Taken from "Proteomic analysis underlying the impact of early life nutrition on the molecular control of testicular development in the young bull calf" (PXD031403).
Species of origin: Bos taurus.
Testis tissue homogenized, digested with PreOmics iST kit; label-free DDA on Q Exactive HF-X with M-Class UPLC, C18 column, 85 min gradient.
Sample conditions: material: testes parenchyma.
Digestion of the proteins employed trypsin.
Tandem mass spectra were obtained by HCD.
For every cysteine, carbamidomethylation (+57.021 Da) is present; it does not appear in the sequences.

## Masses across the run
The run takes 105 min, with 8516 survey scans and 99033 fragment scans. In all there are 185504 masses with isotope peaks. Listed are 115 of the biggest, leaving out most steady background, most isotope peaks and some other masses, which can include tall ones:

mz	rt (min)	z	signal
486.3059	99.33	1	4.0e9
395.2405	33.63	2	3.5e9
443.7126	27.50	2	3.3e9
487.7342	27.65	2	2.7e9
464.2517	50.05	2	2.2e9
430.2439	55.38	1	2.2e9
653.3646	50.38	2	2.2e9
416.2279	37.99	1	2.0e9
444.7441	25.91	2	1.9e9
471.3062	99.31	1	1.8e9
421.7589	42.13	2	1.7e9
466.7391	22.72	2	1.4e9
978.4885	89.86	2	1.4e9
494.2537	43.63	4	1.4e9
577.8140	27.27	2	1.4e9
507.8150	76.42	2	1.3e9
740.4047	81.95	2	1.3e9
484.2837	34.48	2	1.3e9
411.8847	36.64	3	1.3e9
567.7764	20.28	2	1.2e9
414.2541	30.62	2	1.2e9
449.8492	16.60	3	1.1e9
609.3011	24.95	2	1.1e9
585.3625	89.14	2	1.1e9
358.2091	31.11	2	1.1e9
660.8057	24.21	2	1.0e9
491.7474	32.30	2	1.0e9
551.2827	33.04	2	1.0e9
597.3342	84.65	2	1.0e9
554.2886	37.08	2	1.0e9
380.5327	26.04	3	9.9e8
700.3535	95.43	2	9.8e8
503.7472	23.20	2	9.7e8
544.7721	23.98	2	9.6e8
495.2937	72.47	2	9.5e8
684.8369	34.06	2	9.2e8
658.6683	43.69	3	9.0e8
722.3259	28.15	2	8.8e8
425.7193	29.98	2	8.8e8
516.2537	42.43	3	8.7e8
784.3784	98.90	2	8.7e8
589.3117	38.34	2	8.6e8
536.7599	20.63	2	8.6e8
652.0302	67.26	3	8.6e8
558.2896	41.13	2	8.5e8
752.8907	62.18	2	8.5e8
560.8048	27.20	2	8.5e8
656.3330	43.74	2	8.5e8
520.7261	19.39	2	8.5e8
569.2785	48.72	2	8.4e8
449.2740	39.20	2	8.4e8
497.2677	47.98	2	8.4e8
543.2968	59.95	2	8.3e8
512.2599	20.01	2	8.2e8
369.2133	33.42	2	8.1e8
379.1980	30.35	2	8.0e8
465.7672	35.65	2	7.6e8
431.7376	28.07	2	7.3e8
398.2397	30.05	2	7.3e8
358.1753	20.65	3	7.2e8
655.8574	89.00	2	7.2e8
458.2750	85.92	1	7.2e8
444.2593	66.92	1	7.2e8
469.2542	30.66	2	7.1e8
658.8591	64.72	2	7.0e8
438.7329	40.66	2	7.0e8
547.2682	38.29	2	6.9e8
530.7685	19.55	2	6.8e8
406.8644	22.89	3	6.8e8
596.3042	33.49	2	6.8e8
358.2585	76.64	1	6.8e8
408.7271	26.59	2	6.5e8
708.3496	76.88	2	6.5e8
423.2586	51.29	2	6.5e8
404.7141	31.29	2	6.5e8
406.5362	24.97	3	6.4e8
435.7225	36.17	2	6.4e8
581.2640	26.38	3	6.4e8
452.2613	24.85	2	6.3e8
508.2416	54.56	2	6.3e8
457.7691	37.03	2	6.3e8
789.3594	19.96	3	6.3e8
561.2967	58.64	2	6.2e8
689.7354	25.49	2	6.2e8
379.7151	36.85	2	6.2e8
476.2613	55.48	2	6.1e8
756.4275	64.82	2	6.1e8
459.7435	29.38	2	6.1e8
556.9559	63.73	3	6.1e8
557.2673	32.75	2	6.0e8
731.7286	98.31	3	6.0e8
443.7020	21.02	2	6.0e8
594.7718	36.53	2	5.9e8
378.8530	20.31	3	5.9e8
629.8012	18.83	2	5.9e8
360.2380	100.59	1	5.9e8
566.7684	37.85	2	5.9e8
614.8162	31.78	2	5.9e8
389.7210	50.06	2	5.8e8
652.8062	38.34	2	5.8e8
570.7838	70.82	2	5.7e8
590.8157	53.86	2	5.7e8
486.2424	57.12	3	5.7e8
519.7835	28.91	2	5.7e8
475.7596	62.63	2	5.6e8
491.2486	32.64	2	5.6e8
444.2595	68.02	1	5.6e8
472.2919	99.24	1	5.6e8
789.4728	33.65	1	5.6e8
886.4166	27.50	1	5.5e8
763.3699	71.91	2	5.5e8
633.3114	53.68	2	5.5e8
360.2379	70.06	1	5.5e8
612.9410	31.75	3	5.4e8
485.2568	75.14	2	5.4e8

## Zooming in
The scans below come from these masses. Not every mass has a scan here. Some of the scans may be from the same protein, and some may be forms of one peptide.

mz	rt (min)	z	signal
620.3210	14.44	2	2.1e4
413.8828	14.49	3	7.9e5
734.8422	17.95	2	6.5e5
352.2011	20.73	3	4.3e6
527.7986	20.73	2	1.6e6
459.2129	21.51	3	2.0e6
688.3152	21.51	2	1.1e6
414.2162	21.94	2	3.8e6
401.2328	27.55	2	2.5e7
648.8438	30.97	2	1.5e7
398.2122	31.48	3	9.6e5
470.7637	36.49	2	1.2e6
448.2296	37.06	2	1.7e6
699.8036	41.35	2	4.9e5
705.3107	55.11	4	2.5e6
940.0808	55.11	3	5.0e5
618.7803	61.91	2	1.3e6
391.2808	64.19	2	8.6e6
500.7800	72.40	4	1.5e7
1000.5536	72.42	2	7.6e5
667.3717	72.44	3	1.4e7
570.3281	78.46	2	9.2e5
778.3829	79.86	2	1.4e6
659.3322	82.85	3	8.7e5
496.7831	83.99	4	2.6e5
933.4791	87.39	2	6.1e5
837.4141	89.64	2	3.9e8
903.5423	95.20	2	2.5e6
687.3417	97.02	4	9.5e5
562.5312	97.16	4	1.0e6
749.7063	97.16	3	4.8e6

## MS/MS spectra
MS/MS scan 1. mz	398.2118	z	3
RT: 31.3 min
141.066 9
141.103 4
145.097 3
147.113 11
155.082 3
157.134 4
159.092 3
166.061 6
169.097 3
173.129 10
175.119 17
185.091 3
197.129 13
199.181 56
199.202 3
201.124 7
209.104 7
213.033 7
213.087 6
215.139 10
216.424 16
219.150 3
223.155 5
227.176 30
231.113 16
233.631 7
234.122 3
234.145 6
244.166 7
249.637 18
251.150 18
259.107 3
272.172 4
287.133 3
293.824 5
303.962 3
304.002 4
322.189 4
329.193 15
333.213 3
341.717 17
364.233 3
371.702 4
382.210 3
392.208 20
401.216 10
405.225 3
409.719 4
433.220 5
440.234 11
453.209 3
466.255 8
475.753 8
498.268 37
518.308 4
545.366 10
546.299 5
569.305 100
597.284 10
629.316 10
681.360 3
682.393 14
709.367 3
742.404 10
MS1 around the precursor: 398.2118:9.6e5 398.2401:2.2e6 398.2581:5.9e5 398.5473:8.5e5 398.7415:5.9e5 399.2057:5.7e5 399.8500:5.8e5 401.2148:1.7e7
Peak annotations: y1 175.119, y2 272.172, y3 329.193, y4 466.255, y4++ 233.631, y5 629.316, y6 742.404, y6++ 371.702, y7++ 440.234, y7+++ 293.824, y8++ 475.753, b4-H2O 433.220, b5-H2O 546.299, b6-H2O 709.367, a2 215.139, prec-H2O+++ 392.208, int LAH 322.189
Rank 1: ELAHLYHGPR
ID confidence: 99%
Source protein: Acetylserotonin O-methyltransferase-like (ASMTL, Q3SZB1)

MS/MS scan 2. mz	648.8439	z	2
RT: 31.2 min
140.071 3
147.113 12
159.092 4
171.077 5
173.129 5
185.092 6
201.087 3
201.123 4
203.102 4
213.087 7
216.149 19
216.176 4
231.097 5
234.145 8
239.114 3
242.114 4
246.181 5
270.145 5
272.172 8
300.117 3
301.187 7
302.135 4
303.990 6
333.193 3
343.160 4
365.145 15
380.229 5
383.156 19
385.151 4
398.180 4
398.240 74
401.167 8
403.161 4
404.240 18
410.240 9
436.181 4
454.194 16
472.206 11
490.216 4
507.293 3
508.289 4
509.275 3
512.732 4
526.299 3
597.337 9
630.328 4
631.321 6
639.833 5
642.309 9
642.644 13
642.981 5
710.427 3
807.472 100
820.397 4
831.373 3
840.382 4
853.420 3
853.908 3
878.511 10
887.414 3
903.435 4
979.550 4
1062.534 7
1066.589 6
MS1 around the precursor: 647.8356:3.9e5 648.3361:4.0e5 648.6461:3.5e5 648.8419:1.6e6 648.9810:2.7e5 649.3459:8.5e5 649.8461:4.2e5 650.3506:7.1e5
Peak annotations: y1 147.113, y3 301.187, y4 398.240, y5 526.299, y6 597.337, y8 807.472, y8++ 404.240, y9 878.511, y10 979.550, y11 1066.589, b2 231.097, b5 490.216, y4-H2O 380.229, y5-NH3 509.275, b2-H2O 213.087, b3-H2O 300.117, b4-H2O 401.167, b5-H2O 472.206, a2 203.102, prec-H2O++ 639.833, int TAP 270.145, int PLAQ 410.240, int PLAQP 507.293
Rank 1: ETSTAPLAQPPGK
ID confidence: 99%
Source protein: Long-chain fatty acid transport protein 1 (SLC27A1, Q3ZKN0)

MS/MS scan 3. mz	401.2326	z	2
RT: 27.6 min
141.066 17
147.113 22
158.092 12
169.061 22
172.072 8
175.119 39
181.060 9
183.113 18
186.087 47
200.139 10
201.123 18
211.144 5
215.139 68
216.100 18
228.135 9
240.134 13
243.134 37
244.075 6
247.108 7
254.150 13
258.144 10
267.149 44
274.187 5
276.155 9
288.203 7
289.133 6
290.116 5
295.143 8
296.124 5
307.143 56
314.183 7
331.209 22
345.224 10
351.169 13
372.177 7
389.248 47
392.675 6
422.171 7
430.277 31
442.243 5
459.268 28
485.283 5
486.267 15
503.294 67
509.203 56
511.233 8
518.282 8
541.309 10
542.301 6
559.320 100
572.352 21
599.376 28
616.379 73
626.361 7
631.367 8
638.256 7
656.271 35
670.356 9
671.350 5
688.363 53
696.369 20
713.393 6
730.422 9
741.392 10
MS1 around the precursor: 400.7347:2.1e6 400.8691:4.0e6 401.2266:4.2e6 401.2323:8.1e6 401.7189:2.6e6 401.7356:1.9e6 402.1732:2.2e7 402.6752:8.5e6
Peak annotations: y1 175.119, y2 288.203, y3 389.248, y4 503.294, y5 616.379, y6 730.422, b2 186.087, y4-H2O 485.283, y4-NH3 486.267, y6-NH3 713.393, b2-NH3 169.061, a2 158.092
Rank 1: ANLNTLR
ID confidence: 99%
Source protein: MHC class I antigen (A0A7S6SP71)

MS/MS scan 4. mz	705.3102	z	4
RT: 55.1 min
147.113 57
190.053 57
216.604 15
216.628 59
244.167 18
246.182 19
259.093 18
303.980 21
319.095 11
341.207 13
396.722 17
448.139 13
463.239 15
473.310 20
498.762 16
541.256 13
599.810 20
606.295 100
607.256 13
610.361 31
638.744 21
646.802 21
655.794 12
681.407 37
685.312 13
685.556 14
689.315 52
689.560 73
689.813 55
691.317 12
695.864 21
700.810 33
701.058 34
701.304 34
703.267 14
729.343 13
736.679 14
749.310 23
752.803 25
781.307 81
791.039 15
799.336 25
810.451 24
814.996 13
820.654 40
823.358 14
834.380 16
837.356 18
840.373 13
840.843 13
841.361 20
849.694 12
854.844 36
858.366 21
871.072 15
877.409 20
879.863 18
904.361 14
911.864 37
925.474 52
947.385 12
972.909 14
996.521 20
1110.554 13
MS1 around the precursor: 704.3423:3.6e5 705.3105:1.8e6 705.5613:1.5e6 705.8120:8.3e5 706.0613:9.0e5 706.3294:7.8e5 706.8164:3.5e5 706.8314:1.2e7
Peak annotations: y1 147.113, y2 246.182, y4 473.310, y5 610.361, y6 681.407, y6++ 341.207, y7 810.451, y8 925.474, y8++ 463.239, y9 996.521, y9++ 498.762, y10 1110.554, y19+++ 736.679, y20+++ 791.039, b1 190.053, b2 319.095, b3 448.139, b6 904.361, b9++ 638.744, b10++ 703.267, b11++ 752.803, b12++ 781.307, b13++ 854.844, b14++ 911.864, b15++ 947.385, b20+++ 820.654, b21+++ 858.366, y7-H2O++ 396.722, prec-CH4SO++++ 689.315, prec-H2O++++ 700.810, prec-NH3++++ 701.058, int EE 259.093, prec-CH4SO++++ isotope 689.560, prec-CH4SO++++ 2nd isotope 689.813, prec-NH3++++ isotope 701.304
Rank 1: [+42.0106]-M[+15.9949]EEYHRPCDEVGFNADEAHNIVK
ID confidence: 99%
Source protein: Dynein light chain Tctex-type 3 (DYNLT3, A0AAA9THA9)

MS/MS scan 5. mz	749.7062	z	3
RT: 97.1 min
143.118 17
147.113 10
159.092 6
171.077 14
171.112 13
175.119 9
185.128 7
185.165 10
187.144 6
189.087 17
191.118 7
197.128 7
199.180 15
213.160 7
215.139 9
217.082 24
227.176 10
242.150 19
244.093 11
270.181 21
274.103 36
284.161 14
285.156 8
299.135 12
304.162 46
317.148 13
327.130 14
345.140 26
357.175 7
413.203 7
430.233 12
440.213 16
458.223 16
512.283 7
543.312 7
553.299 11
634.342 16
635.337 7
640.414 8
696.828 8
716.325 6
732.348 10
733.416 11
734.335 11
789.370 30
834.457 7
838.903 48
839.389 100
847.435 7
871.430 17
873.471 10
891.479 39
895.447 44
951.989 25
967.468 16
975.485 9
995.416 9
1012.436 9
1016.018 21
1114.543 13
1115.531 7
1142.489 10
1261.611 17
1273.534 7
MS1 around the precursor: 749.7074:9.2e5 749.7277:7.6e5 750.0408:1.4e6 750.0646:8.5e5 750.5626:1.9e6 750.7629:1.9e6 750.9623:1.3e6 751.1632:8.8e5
Peak annotations: y1 175.119, y2 304.162, y7 967.468, y8 1114.543, y9 1261.611, y10++ 696.828, y11++ 732.348, y12++ 789.370, y13++ 838.903, y14++ 895.447, y15++ 951.989, y17++ 1016.018, b2 217.082, b3 274.103, b4 345.140, b5 458.223, b4-H2O 327.130, b5-H2O 440.213, b6-H2O 553.299, a2 189.087, a4 317.148, int AL 185.128, int LV-CO 185.165, int LL-CO 199.180, int LV 213.160, int LL 227.176, int GAL 242.150, int DGA 244.093, int VNA 285.156, int DGAL 357.175, Imm-W 159.092
Rank 1: TDGALLVNAMFFKPHWDER
ID confidence: 99%
Source protein: Serpin H1 (SERPINH1, Q2KJH6)
Looks chimeric with: KM[+15.9949]EDLTLQMFNMEDDMLK, charge 3, m/z 750.01; its peaks: y1 147.113, b6 734.335, b8 975.485, y8 995.416, y9 1142.489

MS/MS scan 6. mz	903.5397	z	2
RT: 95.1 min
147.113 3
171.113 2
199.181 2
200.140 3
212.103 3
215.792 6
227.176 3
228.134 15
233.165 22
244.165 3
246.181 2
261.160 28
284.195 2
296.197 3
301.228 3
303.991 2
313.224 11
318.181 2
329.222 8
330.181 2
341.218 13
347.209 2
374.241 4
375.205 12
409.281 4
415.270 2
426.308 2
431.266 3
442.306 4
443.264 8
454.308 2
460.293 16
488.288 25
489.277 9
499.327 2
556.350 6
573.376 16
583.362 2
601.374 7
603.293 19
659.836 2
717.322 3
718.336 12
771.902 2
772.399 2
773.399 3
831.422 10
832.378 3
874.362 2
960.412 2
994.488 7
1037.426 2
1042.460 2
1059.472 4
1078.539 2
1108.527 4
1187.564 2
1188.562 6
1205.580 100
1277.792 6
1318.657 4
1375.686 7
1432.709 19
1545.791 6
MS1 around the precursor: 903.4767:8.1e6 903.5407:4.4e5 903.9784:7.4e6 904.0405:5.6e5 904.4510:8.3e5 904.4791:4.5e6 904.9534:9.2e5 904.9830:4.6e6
Peak annotations: y1 147.113, y2 244.165, y13 1277.792, b2 228.134, b3 341.218, a2 200.140, a3 313.224
Rank 1: QVLSTPGTVVLGTIPVPK
ID confidence: 50%
Source protein: a variant or close relative of Cancer-related nucleoside-triphosphatase homolog (NTPCR, Q1LZ78), if the peptide is right

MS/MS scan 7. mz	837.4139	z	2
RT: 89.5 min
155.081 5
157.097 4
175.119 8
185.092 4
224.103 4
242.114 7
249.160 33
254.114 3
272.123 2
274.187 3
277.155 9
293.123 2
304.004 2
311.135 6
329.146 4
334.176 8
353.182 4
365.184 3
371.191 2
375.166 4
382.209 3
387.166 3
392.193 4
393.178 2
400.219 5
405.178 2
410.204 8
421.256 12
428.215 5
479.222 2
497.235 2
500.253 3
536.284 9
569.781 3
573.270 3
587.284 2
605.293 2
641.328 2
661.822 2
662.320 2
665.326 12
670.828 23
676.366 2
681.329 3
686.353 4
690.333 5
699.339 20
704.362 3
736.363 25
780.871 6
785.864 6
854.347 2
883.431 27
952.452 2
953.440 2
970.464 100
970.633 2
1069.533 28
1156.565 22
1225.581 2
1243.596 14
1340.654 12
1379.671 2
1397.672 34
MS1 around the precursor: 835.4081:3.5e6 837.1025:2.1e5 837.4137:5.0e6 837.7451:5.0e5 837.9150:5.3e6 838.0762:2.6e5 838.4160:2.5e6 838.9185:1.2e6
Peak annotations: y1 175.119, y2 274.187, y3 421.256, y4 536.284, y5 665.326, y6 736.363, y7 883.431, y8 970.464, y9 1069.533, y10 1156.565, y11 1243.596, y12 1340.654, y12++ 670.828, y13 1397.672, y13++ 699.339, y14++ 780.871, b2 277.155, b3 334.176, b6 605.293, b7 704.362, y8-H2O 952.452, y8-NH3 953.440, y10-H2O++ 569.781, y11-H2O 1225.581, y12-H2O++ 661.822, y12-NH3++ 662.320, y13-H2O 1379.671, y13-H2O++ 690.333, b5-H2O 500.253, b6-H2O 587.284, b7-H2O 686.353, a2 249.160, a7 676.366, int GP 155.081, int PS-CO 157.097, int PS 185.092, int GPS-H2O 224.103, int GPS 242.114, int PSS-H2O 254.114, int PSS 272.123, int GPSS 329.146, int PSSV 371.191, int YGPS 405.178
Rank 1: LYGPSSVSFAEDFVR
ID confidence: 99%
Source protein: Serpin H1 (SERPINH1, Q2KJH6)

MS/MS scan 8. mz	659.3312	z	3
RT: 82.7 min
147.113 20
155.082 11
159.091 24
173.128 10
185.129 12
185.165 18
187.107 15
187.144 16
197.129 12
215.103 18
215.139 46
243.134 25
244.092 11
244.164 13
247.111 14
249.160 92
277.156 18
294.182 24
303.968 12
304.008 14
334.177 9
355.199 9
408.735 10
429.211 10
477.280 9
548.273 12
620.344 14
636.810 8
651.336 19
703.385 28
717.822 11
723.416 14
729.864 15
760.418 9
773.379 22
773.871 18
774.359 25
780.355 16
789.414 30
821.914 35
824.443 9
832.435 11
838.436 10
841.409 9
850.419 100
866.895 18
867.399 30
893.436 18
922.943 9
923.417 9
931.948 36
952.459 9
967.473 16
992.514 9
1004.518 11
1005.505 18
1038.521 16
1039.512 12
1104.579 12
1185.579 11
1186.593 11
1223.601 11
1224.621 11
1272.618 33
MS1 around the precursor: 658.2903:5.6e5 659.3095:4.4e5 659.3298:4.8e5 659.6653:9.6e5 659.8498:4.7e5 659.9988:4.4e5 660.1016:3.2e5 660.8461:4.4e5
Compared with scan 7, the neutral mass is about 302.16 Da heavier. Shared peaks include scan 7's b2 and b3. Moved by the same mass: that scan's y1 to 477.280 (y4 here), y3 to 723.416 (y6 here), y4 to 838.436 (y7 here), y5 to 967.473 (y8 here), y6 to 1038.521 (y9 here).
Peak annotations: y1 147.113, y4 477.280, y6 723.416, y7 838.436, y8 967.473, y9 1038.521, y10 1185.579, y11 1272.618, y11++ 636.810, y13++ 729.864, y14++ 773.379, y15++ 821.914, y15+++ 548.273, y16++ 850.419, y17++ 931.948, b2 277.156, b3 334.177, y16-H2O++ 841.409, y17-H2O++ 922.943, a2 249.160, int GP 155.082, int SV 187.107, y10 isotope 1186.593
Rank 1: LYGPSSVSFAEDFVRSSK
ID confidence: 99%
Source protein: Serpin H1 (SERPINH1, Q2KJH6)

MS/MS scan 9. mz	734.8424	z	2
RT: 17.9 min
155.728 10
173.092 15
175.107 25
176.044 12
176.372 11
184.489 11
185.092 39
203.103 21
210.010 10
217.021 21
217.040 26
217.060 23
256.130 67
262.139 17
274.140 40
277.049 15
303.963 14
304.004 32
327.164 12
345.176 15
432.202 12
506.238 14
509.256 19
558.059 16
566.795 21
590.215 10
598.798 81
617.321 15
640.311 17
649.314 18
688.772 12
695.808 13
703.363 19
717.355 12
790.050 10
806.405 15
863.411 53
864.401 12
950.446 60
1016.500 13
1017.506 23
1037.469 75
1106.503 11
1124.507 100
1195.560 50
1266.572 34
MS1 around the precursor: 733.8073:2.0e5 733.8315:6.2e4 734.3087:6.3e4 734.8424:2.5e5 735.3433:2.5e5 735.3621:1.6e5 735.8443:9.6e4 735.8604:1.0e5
Peak annotations: y2 262.139, y7 806.405, y8 863.411, y9 950.446, y10 1037.469, y11 1124.507, y12 1195.560, y13 1266.572, b2 203.103, b3 274.140, b4 345.176, b5 432.202, y11-H2O 1106.503, b2-H2O 185.092, b3-H2O 256.130, b4-H2O 327.164, a2 175.107, int TA 173.092
Rank 1: TTAASSSGSEQSLDK
ID confidence: 99%
Source protein: Interferon-stimulated 20 kDa exonuclease-like 2 (ISG20L2, Q2YDK1)

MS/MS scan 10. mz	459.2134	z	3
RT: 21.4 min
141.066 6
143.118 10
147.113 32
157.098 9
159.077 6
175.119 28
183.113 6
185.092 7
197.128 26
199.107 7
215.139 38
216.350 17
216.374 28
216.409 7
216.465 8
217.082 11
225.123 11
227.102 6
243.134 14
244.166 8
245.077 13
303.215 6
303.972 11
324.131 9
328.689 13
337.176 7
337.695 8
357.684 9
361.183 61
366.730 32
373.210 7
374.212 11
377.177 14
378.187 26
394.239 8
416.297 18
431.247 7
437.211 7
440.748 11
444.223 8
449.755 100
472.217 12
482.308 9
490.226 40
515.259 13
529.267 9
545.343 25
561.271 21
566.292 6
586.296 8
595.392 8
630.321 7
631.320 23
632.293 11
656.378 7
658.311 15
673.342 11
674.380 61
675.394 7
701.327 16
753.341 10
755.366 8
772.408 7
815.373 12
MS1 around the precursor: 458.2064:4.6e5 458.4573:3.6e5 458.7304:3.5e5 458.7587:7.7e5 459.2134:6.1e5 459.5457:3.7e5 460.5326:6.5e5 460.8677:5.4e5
Peak annotations: y1 175.119, y3 361.183, y4 490.226, y5 561.271, b3 444.223, b4 515.259, b5 586.296, b6 701.327, b7 815.373, y4-H2O 472.217
Rank 1: KWEAADNAEGER
ID confidence: 99%
Source protein: MHC class I antigen (A0A7S6SP71)

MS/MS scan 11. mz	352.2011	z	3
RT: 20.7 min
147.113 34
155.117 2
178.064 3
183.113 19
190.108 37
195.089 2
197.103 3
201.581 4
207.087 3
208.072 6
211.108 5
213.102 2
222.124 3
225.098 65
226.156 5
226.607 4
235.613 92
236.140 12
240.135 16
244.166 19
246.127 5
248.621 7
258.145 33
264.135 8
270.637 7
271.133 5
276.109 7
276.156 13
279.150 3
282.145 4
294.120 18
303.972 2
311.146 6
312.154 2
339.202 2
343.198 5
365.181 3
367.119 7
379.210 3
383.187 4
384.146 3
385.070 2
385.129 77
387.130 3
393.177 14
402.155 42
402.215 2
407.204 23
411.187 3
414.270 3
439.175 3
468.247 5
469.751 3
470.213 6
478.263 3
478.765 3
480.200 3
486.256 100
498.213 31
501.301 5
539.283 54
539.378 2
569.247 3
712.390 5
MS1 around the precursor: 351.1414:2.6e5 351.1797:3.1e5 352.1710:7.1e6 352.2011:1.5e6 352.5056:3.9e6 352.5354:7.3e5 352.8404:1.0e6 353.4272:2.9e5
Peak annotations: y1 147.113, y2 244.166, y4 414.270, y5 501.301, y7 712.390, y9++ 478.263, b3 343.198, y2-H2O 226.156, y9-NH3++ 469.751, y9++ isotope 478.765
Rank 1: VKDPNSGLPK
ID confidence: 90%
Source protein: Drebrin-like protein (DBNL, A6H7G2)

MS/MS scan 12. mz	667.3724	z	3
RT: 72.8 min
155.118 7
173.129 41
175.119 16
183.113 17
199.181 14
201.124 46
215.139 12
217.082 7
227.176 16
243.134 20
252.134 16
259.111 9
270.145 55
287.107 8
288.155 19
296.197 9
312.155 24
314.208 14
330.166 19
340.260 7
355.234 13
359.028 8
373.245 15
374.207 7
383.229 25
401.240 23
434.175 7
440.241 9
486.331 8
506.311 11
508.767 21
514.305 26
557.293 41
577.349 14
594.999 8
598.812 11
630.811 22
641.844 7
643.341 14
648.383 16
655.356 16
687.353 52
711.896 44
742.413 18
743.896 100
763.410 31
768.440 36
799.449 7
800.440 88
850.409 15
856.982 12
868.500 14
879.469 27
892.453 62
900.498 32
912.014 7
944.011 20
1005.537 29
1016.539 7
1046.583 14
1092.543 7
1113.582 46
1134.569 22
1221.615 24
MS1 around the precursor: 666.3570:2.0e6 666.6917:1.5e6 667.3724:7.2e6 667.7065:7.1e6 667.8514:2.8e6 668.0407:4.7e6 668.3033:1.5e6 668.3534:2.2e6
Peak annotations: y1 175.119, y5 643.341, y6 742.413, y7 879.469, y7++ 440.241, y8++ 508.767, y9 1113.582, y9++ 557.293, y10++ 630.811, y11++ 687.353, y13++ 800.440, y14++ 856.982, y15++ 900.498, y16++ 944.011, b2 201.124, b3 288.155, b4 401.240, y10-CH4SO++ 598.812, y11-CH4SO++ 655.356, y13-CH4SO++ 768.440, y15-CH4SO++ 868.500, y16-CH4SO++ 912.014, b2-H2O 183.113, b3-H2O 270.145, b4-H2O 383.229, a2 173.129, a4 373.245, int LI-CO 199.181, int LE-CO 215.139, int LI 227.176, int LE 243.134, int SLI-H2O 296.197, int SLI 314.208, int LII 340.260
Rank 1: LSSLIIIM[+15.9949]PHHVEPLER
ID confidence: 99%
Source protein: Serpin H1 (SERPINH1, Q2KJH6)
Looks chimeric with: ISEIEDAAFLAR, charge 2, m/z 667.85; its peaks: b3 330.166, y4 506.311, y5 577.349, y6 648.383, y7 763.410, y8 892.453, y9 1005.537, y11 1221.615

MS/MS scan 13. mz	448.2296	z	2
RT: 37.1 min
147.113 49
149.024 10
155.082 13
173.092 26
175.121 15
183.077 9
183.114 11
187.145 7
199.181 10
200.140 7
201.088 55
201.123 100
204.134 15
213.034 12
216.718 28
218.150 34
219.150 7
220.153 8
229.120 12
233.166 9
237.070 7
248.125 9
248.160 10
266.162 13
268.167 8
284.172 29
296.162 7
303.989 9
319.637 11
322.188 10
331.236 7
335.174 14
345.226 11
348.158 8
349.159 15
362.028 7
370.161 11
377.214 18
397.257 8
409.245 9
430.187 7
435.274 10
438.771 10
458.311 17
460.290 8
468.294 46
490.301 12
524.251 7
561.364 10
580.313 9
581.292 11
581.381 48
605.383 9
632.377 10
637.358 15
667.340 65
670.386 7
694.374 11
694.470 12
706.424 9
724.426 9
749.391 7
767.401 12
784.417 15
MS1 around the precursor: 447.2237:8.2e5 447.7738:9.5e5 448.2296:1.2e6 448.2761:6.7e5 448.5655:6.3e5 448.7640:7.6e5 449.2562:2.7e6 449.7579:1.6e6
Peak annotations: y1 147.113, y2 218.150, y5 580.313, y6 667.340, b2 229.120, b4 430.187, y2-H2O 200.140, a2 201.123
Rank 1: DLSNTFAK
ID confidence: 98%
Source protein: Syntaxin-5 (STX5, Q08DB5)

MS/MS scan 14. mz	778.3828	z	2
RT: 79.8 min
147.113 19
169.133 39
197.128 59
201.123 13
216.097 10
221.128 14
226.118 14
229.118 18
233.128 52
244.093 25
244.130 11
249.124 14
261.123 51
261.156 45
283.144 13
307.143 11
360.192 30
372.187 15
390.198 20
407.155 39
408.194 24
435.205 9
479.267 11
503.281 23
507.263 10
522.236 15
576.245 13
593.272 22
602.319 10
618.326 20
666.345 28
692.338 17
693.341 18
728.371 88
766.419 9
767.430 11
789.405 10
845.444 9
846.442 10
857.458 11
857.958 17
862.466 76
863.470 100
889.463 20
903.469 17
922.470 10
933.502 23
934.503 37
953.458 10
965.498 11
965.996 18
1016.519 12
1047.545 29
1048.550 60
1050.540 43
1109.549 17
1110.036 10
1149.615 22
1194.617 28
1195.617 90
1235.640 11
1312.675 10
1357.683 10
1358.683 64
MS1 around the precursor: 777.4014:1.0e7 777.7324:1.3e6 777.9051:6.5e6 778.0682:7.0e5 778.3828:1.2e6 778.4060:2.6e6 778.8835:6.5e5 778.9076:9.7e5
Peak annotations: y1 147.113, y2 307.143, y3 435.205, y7 903.469, y8 1050.540, y9 1149.615, y10 1312.675, b2 244.093, b3 407.155, a2 216.097
Rank 1: NEYVFNQLLQCK
ID confidence: 90%
Source protein: Rabankyrin-5 (ANKFY1, A0A3Q1MD15)

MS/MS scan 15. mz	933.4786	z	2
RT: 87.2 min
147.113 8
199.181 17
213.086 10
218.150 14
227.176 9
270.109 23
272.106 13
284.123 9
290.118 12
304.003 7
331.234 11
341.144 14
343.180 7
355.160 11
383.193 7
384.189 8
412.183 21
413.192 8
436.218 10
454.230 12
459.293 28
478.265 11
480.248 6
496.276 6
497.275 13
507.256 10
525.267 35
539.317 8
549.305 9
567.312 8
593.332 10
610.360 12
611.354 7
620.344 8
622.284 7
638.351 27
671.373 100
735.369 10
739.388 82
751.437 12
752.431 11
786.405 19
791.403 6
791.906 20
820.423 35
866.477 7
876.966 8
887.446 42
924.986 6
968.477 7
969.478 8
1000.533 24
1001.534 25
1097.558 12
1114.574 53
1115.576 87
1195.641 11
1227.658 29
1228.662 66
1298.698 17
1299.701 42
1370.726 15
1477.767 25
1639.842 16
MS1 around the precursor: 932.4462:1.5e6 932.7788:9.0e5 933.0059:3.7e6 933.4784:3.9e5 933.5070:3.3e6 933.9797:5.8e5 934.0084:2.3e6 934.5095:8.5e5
Peak annotations: y1 147.113, y2 218.150, y13 1477.767, y13++ 739.388, b3 290.118, b3-H2O 272.106
Rank 1: MGTVPPGTQVEQLFYAK
ID confidence: 90%
Source protein: Sideroflexin-2 (SFXN2, Q5EA43)
Looks chimeric with: LLGPDAAINLTDPDGALAK, charge 2, m/z 933.01; its peaks: b2 227.176, y3 331.234, y5 459.293, b5 496.276, b6 567.312, b7 638.351, y7 671.373, b8 751.437, y9 887.446, y10 1000.533, y11 1114.574, y12 1227.658, y13 1298.698

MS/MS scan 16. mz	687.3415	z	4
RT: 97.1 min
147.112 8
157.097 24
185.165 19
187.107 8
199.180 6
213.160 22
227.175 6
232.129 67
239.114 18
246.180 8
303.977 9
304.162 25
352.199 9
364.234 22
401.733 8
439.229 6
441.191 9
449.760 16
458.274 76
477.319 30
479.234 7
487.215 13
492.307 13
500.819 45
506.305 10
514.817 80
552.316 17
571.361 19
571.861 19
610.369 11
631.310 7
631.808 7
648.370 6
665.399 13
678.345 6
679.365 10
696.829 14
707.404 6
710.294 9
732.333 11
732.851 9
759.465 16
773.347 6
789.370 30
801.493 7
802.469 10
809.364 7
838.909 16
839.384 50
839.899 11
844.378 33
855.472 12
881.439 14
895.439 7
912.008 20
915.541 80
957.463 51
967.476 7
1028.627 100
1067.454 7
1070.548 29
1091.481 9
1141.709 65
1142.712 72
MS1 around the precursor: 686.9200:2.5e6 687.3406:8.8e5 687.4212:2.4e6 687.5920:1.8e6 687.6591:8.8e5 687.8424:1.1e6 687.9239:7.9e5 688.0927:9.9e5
Relative to scan 5, this peptide measures about 499.24 Da heavier. Recurring here: scan 5's y2, y7, y10++, y12++, y13++ and y14++. Moved by the same mass: scan 5's b3 to 773.347 (b7 here), b4 to 844.378 (b8 here), b5 to 957.463 (b9 here).
Peak annotations: y2 304.162, y6 839.384, y7 967.476, y9++ 631.310, y10++ 696.829, y12++ 789.370, y13++ 838.909, y14++ 895.439, b7 773.347, b8 844.378, b9 957.463, b9++ 479.234, b10 1070.548, b16-H2O++ 881.439, a2 187.107, y9++ isotope 631.808
Rank 1: DVERTDGALLVNAMFFKPHWDER
ID confidence: 90%
Source protein: Serpin H1 (SERPINH1, Q2KJH6)

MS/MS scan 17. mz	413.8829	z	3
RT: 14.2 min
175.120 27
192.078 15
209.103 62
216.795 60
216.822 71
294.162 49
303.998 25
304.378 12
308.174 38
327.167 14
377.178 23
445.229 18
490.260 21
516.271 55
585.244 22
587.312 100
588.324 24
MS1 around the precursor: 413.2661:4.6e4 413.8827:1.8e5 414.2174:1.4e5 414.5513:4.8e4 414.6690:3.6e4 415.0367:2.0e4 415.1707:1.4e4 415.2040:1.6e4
Peak annotations: y1 175.120, y3 377.178, y4 490.260, y5 587.312, y5++ 294.162, b2 209.103, b3 308.174, b5 516.271, b6++ 327.167, int HVAH 445.229
Rank 1: AHVAHHPISDR
ID confidence: 99%
Source protein: MHC class I antigen (A0A7S6SP71)

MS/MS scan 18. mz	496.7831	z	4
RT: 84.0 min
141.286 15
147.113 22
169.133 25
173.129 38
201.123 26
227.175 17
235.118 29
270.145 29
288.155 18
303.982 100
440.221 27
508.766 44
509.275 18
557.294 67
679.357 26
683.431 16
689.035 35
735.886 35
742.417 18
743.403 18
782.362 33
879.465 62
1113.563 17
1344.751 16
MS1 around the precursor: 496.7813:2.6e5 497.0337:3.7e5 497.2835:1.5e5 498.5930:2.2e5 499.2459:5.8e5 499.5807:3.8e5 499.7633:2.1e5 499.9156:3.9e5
Relative to scan 12, this peptide measures about 15.99 Da lighter. The peaks in common include that scan's b2, b3, y6, y7, y8++, y9 and y9++. Moved by the same mass, divided by the ion's charge: scan 12's y11++ to 679.357.
Peak annotations: y6 742.417, y7 879.465, y8++ 508.766, y9 1113.563, y9++ 557.294, y11++ 679.357, y12++ 735.886, b2 201.123, b3 288.155, b3-H2O 270.145, a2 173.129, int LI 227.175, int PH 235.118
Rank 1: LSSLIIIMPHHVEPLER
ID confidence: 99%
Source protein: Serpin H1 (SERPINH1, Q2KJH6)

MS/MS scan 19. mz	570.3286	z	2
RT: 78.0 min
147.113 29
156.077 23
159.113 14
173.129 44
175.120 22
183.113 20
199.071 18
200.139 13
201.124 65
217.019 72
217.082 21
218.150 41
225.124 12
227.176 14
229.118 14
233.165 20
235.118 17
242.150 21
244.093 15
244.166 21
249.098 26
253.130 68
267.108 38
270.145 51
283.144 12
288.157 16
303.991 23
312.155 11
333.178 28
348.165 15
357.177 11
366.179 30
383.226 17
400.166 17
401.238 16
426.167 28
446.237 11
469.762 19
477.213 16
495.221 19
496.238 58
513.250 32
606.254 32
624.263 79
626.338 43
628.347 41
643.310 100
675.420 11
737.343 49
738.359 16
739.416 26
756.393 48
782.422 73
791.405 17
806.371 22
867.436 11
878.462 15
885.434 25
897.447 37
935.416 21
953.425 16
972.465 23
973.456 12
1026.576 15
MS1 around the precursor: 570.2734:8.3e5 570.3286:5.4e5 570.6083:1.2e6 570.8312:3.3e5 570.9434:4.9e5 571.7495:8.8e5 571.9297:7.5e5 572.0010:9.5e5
Relative to scan 12, the neutral mass is about 860.45 Da lighter. Recurring here: scan 12's b2, b3 and b4. Shifted by that mass: that scan's y9 to 253.130 (y2 here).
Peak annotations: y1 156.077, y2 253.130, y3 400.166, y4 513.250, y5 626.338, y6 739.416, y9 1026.576, b2 201.124, b3 288.157, b4 401.238, y2-H2O 235.118, y6-CH4SO 675.420, b2-H2O 183.113, b3-H2O 270.145, b4-H2O 383.226, a2 173.129
Rank 1: LSSLIIIM[+15.9949]PH
ID confidence: 99%
Source protein: Serpin H1 (SERPINH1, Q2KJH6)

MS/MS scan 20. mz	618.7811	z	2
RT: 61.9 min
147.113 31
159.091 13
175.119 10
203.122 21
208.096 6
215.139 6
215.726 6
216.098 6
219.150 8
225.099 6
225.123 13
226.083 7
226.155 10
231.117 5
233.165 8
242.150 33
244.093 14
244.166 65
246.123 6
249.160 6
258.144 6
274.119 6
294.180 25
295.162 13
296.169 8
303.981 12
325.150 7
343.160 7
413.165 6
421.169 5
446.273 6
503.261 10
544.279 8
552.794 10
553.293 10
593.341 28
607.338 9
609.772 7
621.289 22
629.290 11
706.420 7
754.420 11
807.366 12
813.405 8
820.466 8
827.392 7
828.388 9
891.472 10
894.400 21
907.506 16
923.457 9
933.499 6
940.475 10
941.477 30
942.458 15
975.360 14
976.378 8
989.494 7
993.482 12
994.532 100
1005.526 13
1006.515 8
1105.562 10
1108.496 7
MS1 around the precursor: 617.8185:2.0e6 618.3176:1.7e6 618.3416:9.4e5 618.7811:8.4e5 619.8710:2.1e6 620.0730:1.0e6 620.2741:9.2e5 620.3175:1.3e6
Peak annotations: y1 147.113, y2 244.166, y5 621.289, y6 807.366, y7 894.400, y9 1108.496, b2 244.093, b3 343.160, y2-H2O 226.155, b2-H2O 226.083, b3-H2O 325.150, b4-NH3 413.165, a2 216.098, prec-H2O++ 609.772, Imm-W 159.091
Rank 1: QDVSWFN[+0.9840]DPK
ID confidence: 95%
Source protein: ATP binding cassette subfamily B member 1 (ABCB1, A0A3Q1MAB2)

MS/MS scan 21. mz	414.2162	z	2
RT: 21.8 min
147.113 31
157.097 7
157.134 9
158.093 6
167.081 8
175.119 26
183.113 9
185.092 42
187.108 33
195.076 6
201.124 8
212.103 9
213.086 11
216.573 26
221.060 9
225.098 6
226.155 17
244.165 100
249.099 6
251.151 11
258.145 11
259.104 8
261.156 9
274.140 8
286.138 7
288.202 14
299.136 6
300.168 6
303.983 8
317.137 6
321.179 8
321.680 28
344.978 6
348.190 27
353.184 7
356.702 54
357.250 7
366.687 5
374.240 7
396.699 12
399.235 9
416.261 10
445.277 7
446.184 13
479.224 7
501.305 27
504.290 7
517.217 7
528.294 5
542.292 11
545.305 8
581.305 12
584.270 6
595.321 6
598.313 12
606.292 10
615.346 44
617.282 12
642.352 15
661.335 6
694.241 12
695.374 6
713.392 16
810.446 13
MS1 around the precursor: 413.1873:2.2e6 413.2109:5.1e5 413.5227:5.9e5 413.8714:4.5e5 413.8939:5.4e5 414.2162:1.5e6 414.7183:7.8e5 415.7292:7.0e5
Relative to scan 11, this peptide measures about 227.16 Da lighter. Recurring here: scan 11's y1, y2 and y5.
Peak annotations: y1 147.113, y2 244.165, y3 357.250, y5 501.305, y5++ 251.151, y6 615.346, y7++ 356.702, b2 213.086, b6 584.270, y2-H2O 226.155, y6-NH3 598.313, y7-NH3 695.374, y7-NH3++ 348.190, b2-H2O 195.076, a2 185.092, a3 299.136, int PN 212.103, int SGL 258.145, int NSG 259.104
Rank 1: DPNSGLPK
ID confidence: 99%
Source protein: Drebrin-like protein (DBNL, A6H7G2)

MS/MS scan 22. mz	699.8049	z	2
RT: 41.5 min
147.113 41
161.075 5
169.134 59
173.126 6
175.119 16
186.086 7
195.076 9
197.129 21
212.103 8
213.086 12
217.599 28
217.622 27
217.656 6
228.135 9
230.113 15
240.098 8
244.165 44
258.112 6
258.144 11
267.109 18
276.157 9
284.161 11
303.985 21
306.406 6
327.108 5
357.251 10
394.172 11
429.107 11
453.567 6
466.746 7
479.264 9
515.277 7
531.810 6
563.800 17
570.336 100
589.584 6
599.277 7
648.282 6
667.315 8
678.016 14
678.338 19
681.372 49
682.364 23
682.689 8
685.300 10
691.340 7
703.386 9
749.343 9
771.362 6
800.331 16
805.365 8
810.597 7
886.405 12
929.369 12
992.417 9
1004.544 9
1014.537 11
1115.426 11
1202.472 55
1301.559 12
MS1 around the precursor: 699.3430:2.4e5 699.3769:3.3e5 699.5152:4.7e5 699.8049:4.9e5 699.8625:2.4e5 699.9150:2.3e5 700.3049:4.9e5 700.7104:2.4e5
Peak annotations: y1 147.113, y5 685.300, y6 800.331, y7 929.369, y8 1115.426, y9 1202.472, y10 1301.559, b2 197.129, b3 284.161, b5 599.277, a2 169.134
Rank 1: PVSWEDQCSYK
ID confidence: 99%
Source protein: Protein cereblon (CRBN, Q0P564)

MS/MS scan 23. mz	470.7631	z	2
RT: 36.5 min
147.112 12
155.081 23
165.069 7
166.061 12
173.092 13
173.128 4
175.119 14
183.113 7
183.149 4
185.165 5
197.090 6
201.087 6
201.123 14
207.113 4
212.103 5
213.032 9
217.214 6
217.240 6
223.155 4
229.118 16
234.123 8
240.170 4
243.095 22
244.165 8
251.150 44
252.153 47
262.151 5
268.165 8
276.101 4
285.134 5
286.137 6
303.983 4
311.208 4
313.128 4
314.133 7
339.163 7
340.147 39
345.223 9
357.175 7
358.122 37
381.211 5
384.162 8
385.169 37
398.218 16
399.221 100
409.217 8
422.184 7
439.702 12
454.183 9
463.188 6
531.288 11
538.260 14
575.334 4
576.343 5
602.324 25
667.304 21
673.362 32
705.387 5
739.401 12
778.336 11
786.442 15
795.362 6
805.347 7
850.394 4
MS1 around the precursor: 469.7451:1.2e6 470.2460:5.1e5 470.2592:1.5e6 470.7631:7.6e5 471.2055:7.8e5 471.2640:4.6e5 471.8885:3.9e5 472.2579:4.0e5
Peak annotations: y1 175.119, y3 345.223, y5 531.288, y6 602.324, y7 673.362, y8 786.442, b2 155.081, b3 268.165, a3 240.170
Rank 1: GPLAAADVAR
ID confidence: 99%
Source protein: Acetylserotonin O-methyltransferase-like (ASMTL, Q3SZB1)

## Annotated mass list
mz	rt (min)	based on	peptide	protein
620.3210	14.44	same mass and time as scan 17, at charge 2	AHVAHHPISDR	MHC class I antigen (A0A7S6SP71)
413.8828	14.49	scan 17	AHVAHHPISDR	MHC class I antigen (A0A7S6SP71)
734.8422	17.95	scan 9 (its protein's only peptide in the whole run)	TTAASSSGSEQSLDK	ISG20L2 (rests on one peptide)
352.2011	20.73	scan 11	VKDPNSGLPK	DBNL
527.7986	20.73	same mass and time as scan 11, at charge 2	VKDPNSGLPK	DBNL
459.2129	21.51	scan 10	KWEAADNAEGER	MHC class I antigen (A0A7S6SP71)
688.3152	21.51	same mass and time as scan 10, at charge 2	KWEAADNAEGER	MHC class I antigen (A0A7S6SP71)
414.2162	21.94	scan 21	DPNSGLPK	DBNL
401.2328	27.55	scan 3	ANLNTLR	MHC class I antigen (A0A7S6SP71)
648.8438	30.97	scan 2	ETSTAPLAQPPGK	SLC27A1
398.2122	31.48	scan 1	ELAHLYHGPR	ASMTL
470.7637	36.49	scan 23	GPLAAADVAR	ASMTL
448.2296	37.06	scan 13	DLSNTFAK	STX5
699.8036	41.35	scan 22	PVSWEDQCSYK	CRBN
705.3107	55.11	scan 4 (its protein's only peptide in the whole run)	[+42.0106]-M[+15.9949]EEYHRPCDEVGFNADEAHNIVK	DYNLT3 (rests on one peptide)
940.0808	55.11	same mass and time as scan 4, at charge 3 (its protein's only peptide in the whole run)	[+42.0106]-M[+15.9949]EEYHRPCDEVGFNADEAHNIVK	DYNLT3 (rests on one peptide)
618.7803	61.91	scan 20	QDVSWFN[+0.9840]DPK	ABCB1
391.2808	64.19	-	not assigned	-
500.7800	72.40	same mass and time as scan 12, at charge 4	LSSLIIIM[+15.9949]PHHVEPLER	SERPINH1
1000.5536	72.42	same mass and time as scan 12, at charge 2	LSSLIIIM[+15.9949]PHHVEPLER	SERPINH1
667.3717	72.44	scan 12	LSSLIIIM[+15.9949]PHHVEPLER	SERPINH1
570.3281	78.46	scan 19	LSSLIIIM[+15.9949]PH	SERPINH1
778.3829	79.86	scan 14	NEYVFNQLLQCK	ANKFY1
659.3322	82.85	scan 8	LYGPSSVSFAEDFVRSSK	SERPINH1
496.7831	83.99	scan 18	LSSLIIIMPHHVEPLER	SERPINH1
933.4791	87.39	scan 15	MGTVPPGTQVEQLFYAK	SFXN2
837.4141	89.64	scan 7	LYGPSSVSFAEDFVR	SERPINH1
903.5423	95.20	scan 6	QVLSTPGTVVLGTIPVPK (uncertain)	a variant or close relative of NTPCR, if the peptide is right
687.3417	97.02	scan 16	DVERTDGALLVNAMFFKPHWDER	SERPINH1
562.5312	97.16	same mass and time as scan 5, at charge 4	TDGALLVNAMFFKPHWDER	SERPINH1
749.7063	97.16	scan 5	TDGALLVNAMFFKPHWDER	SERPINH1

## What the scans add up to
- Scans 1 and 23: 2 peptides of Acetylserotonin O-methyltransferase-like (ASMTL, Q3SZB1). These scans cover residues 207-216 and 315-324 of its 612 residues.
- Scans 3, 10 and 17: 3 peptides of MHC class I antigen (A0A7S6SP71). These scans cover residues 97-103, 167-178 and 208-218 of its 357 residues.
- Scans 5, 7, 8, 12, 16, 18 and 19: 6 peptides of Serpin H1 (SERPINH1, Q2KJH6). These scans cover residues 134-151, 191-213 and 264-280 of its 418 residues.
- Scans 11 and 21: 2 peptides of Drebrin-like protein (DBNL, A6H7G2). These scans cover residues 69-78 of its 423 residues.